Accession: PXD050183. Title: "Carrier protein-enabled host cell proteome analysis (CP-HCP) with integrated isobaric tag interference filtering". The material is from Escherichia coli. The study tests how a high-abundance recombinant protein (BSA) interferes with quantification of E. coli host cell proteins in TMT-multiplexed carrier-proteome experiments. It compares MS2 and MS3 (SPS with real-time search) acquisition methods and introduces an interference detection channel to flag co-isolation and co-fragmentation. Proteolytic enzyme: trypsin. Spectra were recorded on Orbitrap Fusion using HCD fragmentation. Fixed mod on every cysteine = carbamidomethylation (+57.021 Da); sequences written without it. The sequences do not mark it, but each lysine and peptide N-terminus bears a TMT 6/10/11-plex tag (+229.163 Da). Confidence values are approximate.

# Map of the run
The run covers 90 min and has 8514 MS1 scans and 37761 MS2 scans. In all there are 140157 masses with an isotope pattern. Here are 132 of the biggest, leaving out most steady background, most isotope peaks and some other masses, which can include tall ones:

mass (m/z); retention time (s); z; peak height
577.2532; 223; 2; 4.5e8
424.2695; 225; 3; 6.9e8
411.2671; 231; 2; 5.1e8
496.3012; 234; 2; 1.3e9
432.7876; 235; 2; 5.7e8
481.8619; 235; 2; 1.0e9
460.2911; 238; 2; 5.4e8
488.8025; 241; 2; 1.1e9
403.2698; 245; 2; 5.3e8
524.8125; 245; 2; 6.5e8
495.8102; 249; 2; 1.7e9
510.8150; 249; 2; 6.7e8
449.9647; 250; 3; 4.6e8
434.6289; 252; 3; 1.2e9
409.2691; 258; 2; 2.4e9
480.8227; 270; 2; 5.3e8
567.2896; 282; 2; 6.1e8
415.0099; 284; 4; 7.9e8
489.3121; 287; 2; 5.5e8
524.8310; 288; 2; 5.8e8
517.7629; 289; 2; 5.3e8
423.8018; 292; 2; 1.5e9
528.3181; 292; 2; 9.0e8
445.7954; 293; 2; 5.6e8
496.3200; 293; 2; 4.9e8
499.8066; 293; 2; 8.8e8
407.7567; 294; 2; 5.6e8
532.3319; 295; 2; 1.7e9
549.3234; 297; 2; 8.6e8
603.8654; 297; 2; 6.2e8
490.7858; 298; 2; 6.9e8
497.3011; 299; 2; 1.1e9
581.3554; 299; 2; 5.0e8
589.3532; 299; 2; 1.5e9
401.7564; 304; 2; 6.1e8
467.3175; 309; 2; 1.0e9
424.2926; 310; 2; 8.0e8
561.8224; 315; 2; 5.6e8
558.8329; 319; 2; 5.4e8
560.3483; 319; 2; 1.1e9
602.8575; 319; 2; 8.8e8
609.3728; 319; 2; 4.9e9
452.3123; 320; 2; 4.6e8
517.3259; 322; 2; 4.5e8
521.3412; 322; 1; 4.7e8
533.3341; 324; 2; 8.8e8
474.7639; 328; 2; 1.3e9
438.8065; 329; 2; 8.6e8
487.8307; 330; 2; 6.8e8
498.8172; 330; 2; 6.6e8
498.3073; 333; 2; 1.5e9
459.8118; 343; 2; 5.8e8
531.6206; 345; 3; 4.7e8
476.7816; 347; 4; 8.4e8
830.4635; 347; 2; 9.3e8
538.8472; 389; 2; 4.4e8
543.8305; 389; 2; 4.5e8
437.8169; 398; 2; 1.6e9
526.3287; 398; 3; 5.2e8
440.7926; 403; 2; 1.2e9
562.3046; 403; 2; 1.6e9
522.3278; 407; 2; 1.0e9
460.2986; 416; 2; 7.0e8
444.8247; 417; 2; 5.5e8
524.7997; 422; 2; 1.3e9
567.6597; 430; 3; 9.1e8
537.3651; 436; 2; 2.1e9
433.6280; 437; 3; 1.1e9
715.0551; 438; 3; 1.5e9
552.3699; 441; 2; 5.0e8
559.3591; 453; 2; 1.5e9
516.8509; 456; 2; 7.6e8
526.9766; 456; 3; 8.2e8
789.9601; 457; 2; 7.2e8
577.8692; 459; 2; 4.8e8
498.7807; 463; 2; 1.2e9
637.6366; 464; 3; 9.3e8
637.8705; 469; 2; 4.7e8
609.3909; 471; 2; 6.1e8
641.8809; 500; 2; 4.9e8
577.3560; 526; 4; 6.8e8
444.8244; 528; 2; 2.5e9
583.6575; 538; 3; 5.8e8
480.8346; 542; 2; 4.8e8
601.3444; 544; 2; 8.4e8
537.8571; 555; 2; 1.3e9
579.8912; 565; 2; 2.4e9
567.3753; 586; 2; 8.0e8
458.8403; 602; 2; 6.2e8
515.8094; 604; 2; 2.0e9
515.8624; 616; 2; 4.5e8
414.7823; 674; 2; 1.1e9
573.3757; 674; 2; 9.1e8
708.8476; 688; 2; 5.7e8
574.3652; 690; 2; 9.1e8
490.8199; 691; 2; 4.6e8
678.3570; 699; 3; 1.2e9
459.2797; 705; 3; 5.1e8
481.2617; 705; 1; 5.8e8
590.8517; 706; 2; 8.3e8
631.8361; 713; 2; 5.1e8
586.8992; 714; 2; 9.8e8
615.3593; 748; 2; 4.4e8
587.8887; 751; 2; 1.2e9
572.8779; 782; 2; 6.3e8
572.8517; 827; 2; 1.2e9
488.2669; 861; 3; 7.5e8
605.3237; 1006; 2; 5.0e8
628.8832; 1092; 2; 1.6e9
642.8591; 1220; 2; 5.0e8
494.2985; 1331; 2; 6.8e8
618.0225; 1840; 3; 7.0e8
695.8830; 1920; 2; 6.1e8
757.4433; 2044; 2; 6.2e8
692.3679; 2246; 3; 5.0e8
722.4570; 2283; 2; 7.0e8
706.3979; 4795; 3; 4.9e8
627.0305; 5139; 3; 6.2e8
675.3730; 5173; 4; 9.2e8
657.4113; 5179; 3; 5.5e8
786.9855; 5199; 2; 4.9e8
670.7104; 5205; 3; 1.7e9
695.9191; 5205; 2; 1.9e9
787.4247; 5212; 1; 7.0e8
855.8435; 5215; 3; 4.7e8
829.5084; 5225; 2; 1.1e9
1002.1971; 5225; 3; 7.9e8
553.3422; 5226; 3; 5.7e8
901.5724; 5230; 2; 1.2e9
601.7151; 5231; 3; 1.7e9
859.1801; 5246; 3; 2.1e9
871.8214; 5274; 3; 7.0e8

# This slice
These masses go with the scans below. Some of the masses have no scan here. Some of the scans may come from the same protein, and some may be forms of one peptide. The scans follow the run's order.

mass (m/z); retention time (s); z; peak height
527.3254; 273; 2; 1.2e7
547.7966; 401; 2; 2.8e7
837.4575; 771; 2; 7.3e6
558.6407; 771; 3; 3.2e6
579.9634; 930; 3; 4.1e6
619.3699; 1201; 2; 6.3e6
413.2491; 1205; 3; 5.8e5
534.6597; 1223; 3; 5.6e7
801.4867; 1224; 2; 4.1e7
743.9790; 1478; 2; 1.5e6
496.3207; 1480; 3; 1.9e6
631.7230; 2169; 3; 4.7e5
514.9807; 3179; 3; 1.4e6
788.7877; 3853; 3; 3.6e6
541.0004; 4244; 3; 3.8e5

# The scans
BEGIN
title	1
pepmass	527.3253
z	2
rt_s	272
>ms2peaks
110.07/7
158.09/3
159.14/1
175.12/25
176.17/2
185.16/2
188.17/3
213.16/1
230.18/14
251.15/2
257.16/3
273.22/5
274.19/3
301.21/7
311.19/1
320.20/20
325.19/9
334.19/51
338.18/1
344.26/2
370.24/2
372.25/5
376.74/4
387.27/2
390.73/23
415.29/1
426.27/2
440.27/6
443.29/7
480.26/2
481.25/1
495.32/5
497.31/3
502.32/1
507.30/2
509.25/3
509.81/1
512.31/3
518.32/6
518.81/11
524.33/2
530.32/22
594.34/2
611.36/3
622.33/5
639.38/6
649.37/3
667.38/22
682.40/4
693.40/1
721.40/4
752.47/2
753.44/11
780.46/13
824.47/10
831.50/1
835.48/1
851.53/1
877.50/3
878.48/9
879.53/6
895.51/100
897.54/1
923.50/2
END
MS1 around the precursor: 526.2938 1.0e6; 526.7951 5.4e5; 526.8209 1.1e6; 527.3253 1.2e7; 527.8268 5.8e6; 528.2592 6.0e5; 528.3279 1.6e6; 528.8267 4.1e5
Proposed sequence: AAASHLVR
P(correct): 0.99
Source protein: 7alpha-hydroxysteroid dehydrogenase (hdhA, P0AET9)
Fragment ions: 110.07 imm H, 158.09 y1-NH3, 175.12 y1, 185.16 internal LV-CO, 213.16 internal LV, 251.15 internal HL, 257.16 y2-NH3, 273.22 a1, 274.19 y2, 301.21 b1, 325.19 b5-H2O²⁺, 334.19 b5²⁺, 338.18 internal SHL, 344.26 a2, 370.24 y3-NH3, 372.25 b2, 387.27 y3, 390.73 b6²⁺, 415.29 a3, 440.27 b7²⁺, 443.29 b3, 502.32 a4, 507.30 y4-NH3, 512.31 b4-H2O, 518.32 precursor-H2O²⁺, 518.81 precursor-NH3²⁺, 524.33 y4, 530.32 b4, 594.34 y5-NH3, 611.36 y5, 639.38 a5, 649.37 b5-H2O, 667.38 b5, 682.40 y6, 752.47 a6, 753.44 y7, 780.46 b6, 851.53 a7, 879.53 b7

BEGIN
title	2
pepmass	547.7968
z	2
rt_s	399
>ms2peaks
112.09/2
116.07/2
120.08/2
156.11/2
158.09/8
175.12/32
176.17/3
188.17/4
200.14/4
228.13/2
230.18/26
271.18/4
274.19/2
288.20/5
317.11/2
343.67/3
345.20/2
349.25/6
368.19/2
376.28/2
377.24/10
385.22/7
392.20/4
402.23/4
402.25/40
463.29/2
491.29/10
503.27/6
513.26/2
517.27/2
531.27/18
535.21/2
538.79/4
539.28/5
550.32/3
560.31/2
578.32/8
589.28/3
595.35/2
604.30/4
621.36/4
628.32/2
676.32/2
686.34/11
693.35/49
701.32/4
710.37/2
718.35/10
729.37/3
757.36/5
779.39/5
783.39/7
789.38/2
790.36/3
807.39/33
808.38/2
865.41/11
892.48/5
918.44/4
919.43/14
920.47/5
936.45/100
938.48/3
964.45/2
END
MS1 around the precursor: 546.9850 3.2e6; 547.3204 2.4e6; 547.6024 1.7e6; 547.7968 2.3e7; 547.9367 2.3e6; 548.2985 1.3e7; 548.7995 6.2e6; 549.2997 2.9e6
Proposed sequence: FNSDNLR
P(correct): 0.99
Source protein: 7alpha-hydroxysteroid dehydrogenase (hdhA, P0AET9)
Fragment ions: 112.09 imm R-NH3, 120.08 imm F, 158.09 y1-NH3, 175.12 y1, 200.14 internal NL-CO, 228.13 internal NL, 271.18 y2-NH3, 288.20 y2, 317.11 internal NSD, 349.25 a1, 377.24 b1, 385.22 y3-NH3, 402.25 y3, 463.29 a2, 491.29 b2, 517.27 y4, 538.79 precursor-H2O²⁺, 539.28 precursor-NH3²⁺, 550.32 a3, 560.31 b3-H2O, 578.32 b3, 604.30 y5, 676.32 b4-NH3, 693.35 b4, 701.32 y6-NH3, 718.35 y6, 779.39 a5, 789.38 b5-H2O, 790.36 b5-NH3, 807.39 b5, 892.48 a6, 920.47 b6

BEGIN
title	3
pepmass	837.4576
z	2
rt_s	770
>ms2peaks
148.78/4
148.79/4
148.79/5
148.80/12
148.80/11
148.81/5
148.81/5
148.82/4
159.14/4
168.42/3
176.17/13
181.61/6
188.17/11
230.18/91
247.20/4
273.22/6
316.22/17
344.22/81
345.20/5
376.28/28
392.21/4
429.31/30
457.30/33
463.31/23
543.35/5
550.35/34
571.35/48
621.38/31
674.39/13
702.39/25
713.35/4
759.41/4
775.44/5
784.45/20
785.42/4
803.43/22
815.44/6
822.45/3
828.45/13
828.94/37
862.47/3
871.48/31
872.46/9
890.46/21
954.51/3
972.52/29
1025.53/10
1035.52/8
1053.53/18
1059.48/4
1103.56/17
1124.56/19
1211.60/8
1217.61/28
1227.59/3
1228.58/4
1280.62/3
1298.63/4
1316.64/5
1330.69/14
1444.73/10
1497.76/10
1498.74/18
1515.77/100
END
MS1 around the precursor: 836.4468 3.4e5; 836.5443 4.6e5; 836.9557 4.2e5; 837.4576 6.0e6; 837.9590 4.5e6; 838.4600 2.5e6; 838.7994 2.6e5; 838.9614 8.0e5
Proposed sequence: NINMTSYASSK
P(correct): 0.99
Source protein: 7alpha-hydroxysteroid dehydrogenase (hdhA, P0AET9)
Fragment ions: 316.22 a1, 344.22 b1, 376.28 y1, 429.31 a2, 457.30 b2, 463.31 y2, 543.35 a3, 550.35 y3, 571.35 b3, 621.38 y4, 674.39 a4, 702.39 b4, 775.44 a5, 784.45 y5, 785.42 b5-H2O, 803.43 b5, 828.45 precursor-H2O²⁺, 828.94 precursor-NH3²⁺, 862.47 a6, 871.48 y6, 872.46 b6-H2O, 890.46 b6, 954.51 y7-H2O, 972.52 y7, 1025.53 a7, 1035.52 b7-H2O, 1053.53 b7, 1103.56 y8, 1124.56 b8, 1211.60 b9, 1217.61 y9, 1280.62 b10-H2O, 1298.63 b10, 1330.69 y10

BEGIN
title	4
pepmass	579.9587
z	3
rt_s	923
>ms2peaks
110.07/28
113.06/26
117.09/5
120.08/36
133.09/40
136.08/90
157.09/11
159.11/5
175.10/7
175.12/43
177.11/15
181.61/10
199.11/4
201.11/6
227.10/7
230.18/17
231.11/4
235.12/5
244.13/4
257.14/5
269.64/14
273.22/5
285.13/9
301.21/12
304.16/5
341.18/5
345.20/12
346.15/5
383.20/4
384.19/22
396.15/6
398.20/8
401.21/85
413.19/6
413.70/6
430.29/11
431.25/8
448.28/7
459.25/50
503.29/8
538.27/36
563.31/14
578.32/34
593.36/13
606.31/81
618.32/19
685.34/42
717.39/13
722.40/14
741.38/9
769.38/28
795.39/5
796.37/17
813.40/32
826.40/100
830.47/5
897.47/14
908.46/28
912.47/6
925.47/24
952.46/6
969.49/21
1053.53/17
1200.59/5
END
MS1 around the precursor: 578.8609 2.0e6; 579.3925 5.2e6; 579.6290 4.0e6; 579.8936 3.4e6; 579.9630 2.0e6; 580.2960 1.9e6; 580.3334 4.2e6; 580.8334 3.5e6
Proposed sequence: DNFYGVQFHPER
P(correct): 0.99
Source protein: Imidazole glycerol phosphate synthase subunit HisH (hisH, P58237)
Fragment ions: 110.07 imm H, 120.08 imm F, 136.08 imm Y, 175.12 y1, 199.11 internal PE-CO, 201.11 y3²⁺, 227.10 internal PE, 235.12 internal HP, 257.14 internal FH-CO, 269.64 y4²⁺, 285.13 internal FH, 304.16 y2, 345.20 b1, 383.20 y3-H2O, 384.19 y3-NH3, 398.20 y6-H2O²⁺, 401.21 y3, 413.19 internal QFH, 431.25 a2, 459.25 b2, 538.27 y4, 578.32 a3, 606.31 b3, 685.34 y5, 741.38 a4, 769.38 b4, 795.39 y6-H2O, 796.37 y6-NH3, 813.40 y6, 826.40 b5, 897.47 a6, 912.47 y7, 925.47 b6, 952.46 y8-NH3, 969.49 y8, 1053.53 b7, 1200.59 b8

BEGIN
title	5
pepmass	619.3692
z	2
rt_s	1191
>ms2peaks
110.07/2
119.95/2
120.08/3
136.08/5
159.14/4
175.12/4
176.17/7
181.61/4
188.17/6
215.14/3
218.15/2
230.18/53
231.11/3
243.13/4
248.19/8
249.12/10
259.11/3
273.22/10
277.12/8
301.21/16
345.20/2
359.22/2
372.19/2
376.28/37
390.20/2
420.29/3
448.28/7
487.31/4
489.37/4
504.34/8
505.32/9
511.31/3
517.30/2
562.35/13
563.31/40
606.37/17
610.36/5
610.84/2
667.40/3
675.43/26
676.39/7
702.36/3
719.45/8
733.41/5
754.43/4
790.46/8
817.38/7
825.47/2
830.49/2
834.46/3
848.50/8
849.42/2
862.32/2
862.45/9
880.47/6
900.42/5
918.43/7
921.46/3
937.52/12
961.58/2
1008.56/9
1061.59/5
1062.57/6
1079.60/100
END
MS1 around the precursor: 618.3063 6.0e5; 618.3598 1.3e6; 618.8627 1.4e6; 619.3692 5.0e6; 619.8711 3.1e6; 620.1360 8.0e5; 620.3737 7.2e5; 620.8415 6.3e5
Proposed sequence: AFDLGEK
P(correct): 0.99
Source protein: 7alpha-hydroxysteroid dehydrogenase (hdhA, P0AET9)
Fragment ions: 120.08 imm F, 273.22 a1, 301.21 b1, 376.28 y1, 420.29 a2, 448.28 b2, 487.31 y2-H2O, 505.32 y2, 562.35 y3, 563.31 b3, 610.36 precursor-H2O²⁺, 675.43 y4, 676.39 b4, 733.41 b5, 790.46 y5, 834.46 a6, 862.45 b6, 937.52 y6

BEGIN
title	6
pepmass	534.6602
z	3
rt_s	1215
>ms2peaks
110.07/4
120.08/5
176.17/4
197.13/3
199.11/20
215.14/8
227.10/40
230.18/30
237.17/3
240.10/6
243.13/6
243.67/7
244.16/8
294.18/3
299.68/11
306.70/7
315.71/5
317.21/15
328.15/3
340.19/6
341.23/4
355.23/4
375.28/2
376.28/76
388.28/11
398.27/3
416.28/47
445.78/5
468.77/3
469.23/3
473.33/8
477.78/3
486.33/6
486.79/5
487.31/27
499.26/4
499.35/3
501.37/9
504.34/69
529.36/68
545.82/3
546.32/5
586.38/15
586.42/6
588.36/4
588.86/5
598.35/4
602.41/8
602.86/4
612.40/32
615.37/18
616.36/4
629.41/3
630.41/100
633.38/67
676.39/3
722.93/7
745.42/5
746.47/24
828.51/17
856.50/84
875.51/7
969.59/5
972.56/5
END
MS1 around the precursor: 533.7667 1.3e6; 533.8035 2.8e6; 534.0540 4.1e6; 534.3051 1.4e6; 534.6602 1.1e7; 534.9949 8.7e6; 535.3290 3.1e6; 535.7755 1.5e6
Proposed sequence: SVITPEIEQK
P(correct): 0.99
Source protein: 7alpha-hydroxysteroid dehydrogenase (hdhA, P0AET9)
Fragment ions: 197.13 internal IT-H2O, 199.11 internal TP, 215.14 internal IT, 227.10 internal PE, 243.13 internal EI, 244.16 y2-NH3²⁺, 317.21 b1, 376.28 y1, 388.28 a2, 398.27 b2-H2O, 416.28 b2, 477.78 y6-H2O²⁺, 486.33 y2-H2O, 486.79 y6²⁺, 487.31 y2-NH3, 501.37 a3, 504.34 y2, 529.36 b3, 602.41 a4, 612.40 b4-H2O, 615.37 y3-H2O, 616.36 y3-NH3, 630.41 b4, 633.38 y3, 746.47 y4, 828.51 a6, 856.50 b6, 875.51 y5, 969.59 b7, 972.56 y6

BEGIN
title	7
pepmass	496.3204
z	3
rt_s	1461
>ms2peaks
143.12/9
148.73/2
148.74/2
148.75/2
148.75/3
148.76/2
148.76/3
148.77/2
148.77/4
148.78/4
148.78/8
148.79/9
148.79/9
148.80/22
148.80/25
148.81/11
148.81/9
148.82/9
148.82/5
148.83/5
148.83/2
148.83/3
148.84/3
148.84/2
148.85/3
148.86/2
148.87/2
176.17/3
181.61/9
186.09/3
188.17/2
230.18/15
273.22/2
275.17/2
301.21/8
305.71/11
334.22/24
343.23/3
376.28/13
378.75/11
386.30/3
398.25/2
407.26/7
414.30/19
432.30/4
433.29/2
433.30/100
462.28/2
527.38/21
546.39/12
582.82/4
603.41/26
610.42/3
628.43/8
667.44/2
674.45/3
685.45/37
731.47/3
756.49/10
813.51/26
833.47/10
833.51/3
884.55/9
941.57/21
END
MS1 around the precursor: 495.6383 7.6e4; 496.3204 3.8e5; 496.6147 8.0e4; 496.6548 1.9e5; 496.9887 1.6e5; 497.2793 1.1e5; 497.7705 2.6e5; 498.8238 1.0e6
Proposed sequence: AIITGAGAGIGK
P(correct): 0.99
Source protein: 7alpha-hydroxysteroid dehydrogenase (hdhA, P0AET9)
Fragment ions: 186.09 internal GAG, 273.22 a1, 301.21 b1, 376.28 y1, 386.30 a2, 414.30 b2, 433.30 y2, 527.38 b3, 546.39 y3, 603.41 y4, 610.42 b4-H2O, 628.43 b4, 667.44 b5-H2O, 674.45 y5, 685.45 b5, 731.47 y6, 756.49 b6, 813.51 b7, 884.55 b8, 941.57 b9

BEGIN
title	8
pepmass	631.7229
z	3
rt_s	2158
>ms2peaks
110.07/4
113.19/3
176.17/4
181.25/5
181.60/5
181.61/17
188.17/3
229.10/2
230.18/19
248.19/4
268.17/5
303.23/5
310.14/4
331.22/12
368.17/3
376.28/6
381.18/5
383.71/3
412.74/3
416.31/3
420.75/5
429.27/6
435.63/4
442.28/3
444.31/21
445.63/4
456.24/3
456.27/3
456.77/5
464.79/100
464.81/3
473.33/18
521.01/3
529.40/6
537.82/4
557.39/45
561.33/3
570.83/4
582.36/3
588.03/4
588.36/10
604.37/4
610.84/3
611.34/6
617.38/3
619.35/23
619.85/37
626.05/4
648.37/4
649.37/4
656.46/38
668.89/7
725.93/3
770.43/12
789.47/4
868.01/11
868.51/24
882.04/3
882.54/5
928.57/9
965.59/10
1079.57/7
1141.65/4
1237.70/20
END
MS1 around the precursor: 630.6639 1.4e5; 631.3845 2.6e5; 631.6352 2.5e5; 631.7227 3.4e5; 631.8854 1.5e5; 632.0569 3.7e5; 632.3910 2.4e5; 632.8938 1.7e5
Proposed sequence: TLIVPPDAPMRPK
P(correct): 0.98
Source protein: ATP-dependent RNA helicase DeaD (deaD, Q8XA87)
Fragment ions: 229.10 internal PM, 303.23 a1, 331.22 b1, 376.28 y1, 381.18 internal PPDA, 416.31 a2, 420.75 y5-NH3²⁺, 429.27 y5²⁺, 444.31 b2, 456.27 y6-NH3²⁺, 464.79 y6²⁺, 473.33 y2, 529.40 a3, 557.39 b3, 570.83 y8²⁺, 610.84 y9-NH3²⁺, 619.35 y9²⁺, 626.05 precursor-NH3³⁺, 656.46 b4, 668.89 y10²⁺, 928.57 y6, 965.59 b7, 1237.70 y9

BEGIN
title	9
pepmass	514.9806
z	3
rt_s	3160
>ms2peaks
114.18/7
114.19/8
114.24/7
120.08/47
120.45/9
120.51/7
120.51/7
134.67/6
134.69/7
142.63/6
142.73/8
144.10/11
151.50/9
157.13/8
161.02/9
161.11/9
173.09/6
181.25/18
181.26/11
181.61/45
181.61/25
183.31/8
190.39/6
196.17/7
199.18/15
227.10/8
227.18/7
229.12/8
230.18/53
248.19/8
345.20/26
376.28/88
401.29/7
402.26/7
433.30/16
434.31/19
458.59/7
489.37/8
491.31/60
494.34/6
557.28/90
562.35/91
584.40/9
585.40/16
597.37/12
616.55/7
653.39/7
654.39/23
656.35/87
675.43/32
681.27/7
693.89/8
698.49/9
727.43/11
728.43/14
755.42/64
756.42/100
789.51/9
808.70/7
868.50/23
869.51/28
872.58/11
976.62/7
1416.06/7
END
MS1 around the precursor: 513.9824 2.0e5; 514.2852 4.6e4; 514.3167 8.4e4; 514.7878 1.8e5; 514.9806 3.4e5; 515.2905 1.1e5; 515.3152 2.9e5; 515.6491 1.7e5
Proposed sequence: DPDVVLLADK
P(correct): 0.99
Source protein: Imidazole glycerol phosphate synthase subunit HisH (hisH, P58237)
Fragment ions: 345.20 b1, 376.28 y1, 491.31 y2, 557.28 b3, 562.35 y3, 656.35 b4, 675.43 y4, 727.43 a5, 755.42 b5, 868.50 b6

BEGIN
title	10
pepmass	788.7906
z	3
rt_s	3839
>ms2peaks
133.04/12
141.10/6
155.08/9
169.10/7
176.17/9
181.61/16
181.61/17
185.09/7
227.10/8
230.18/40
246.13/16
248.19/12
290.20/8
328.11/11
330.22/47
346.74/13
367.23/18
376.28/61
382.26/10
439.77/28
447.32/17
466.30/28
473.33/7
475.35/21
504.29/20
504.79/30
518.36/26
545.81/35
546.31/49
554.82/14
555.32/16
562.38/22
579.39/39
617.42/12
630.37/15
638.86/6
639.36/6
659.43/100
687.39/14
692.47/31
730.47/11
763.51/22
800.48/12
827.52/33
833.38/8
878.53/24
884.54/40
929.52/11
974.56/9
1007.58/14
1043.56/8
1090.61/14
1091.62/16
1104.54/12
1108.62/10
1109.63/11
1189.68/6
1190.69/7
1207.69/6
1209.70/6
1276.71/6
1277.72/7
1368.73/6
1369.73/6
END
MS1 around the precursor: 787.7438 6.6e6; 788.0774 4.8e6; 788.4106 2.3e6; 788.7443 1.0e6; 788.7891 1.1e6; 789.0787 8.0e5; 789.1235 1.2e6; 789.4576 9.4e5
Proposed sequence: HVLLADETVCIGPAPSVK
P(correct): 0.99
Source protein: Biotin carboxylase (accC, Q8X9B6)
Fragment ions: 133.04 imm C(cam), 141.10 internal PA-CO, 155.08 internal GP, 169.10 internal PA, 185.09 internal PS, 290.20 b3²⁺, 330.22 y4²⁺, 346.74 b4²⁺, 367.23 b1, 376.28 y1, 382.26 b5²⁺, 439.77 b6²⁺, 466.30 b2, 475.35 y2, 504.29 b7²⁺, 545.81 b8-H2O²⁺, 554.82 b8²⁺, 555.32 b8²⁺+i, 562.38 y3, 579.39 b3, 659.43 y4, 692.47 b4, 730.47 y5, 763.51 b5, 827.52 y6, 878.53 b6, 884.54 y7, 1007.58 b7, 1090.61 b8-H2O, 1091.62 b8-H2O+i, 1108.62 b8, 1109.63 b8+i, 1189.68 b9-H2O, 1190.69 b9-H2O+i, 1207.69 b9

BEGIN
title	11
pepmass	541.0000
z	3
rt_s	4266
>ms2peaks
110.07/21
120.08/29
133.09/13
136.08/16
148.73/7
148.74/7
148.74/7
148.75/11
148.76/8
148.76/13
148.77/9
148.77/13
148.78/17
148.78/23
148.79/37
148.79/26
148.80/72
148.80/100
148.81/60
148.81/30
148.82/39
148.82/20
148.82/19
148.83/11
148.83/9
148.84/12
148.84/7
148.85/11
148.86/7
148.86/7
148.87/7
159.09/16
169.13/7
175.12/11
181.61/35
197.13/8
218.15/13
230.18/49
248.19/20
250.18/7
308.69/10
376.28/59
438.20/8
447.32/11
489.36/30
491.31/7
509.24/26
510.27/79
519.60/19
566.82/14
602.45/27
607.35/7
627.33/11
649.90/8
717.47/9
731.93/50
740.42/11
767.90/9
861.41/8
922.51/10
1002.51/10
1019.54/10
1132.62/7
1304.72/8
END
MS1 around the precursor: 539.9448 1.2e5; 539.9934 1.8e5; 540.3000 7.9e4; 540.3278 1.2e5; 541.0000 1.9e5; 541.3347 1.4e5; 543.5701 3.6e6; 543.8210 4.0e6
Proposed sequence: ERELFDLIK
P(correct): 0.95
Source protein: Imidazole glycerol phosphate synthase subunit HisH (hisH, P58237)
Fragment ions: 120.08 imm F, 376.28 y1, 489.36 y2, 510.27 b6²⁺, 566.82 b7²⁺, 602.45 y3, 627.33 b3-NH3, 717.47 y4, 740.42 b4-NH3, 1002.51 b6-NH3, 1019.54 b6, 1132.62 b7

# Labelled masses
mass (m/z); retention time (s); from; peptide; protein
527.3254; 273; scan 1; AAASHLVR; hdhA
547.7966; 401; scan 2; FNSDNLR; hdhA
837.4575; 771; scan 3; NINMTSYASSK; hdhA
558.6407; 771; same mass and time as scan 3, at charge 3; NINMTSYASSK; hdhA
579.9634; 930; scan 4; DNFYGVQFHPER; hisH
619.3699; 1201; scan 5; AFDLGEK; hdhA
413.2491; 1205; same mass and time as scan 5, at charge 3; AFDLGEK; hdhA
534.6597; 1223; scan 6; SVITPEIEQK; hdhA
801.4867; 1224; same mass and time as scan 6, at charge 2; SVITPEIEQK; hdhA
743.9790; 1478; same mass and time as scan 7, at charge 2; AIITGAGAGIGK; hdhA
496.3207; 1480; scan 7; AIITGAGAGIGK; hdhA
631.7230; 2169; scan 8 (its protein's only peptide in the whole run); TLIVPPDAPMRPK; deaD (rests on one peptide)
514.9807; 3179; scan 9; DPDVVLLADK; hisH
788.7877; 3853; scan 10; HVLLADETVCIGPAPSVK; accC
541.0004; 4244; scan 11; ERELFDLIK; hisH

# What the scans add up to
- Scans 1, 2, 3, 5, 6 and 7: 6 peptides of 7alpha-hydroxysteroid dehydrogenase (hdhA, P0AET9). These scans cover residues 2-8, 14-25, 153-171, 174-180 and 199-208 of its 255 residues.
- Scans 4, 9 and 11: 3 peptides of Imidazole glycerol phosphate synthase subunit HisH (hisH, P58237). These scans cover residues 32-41, 59-67 and 170-181 of its 196 residues.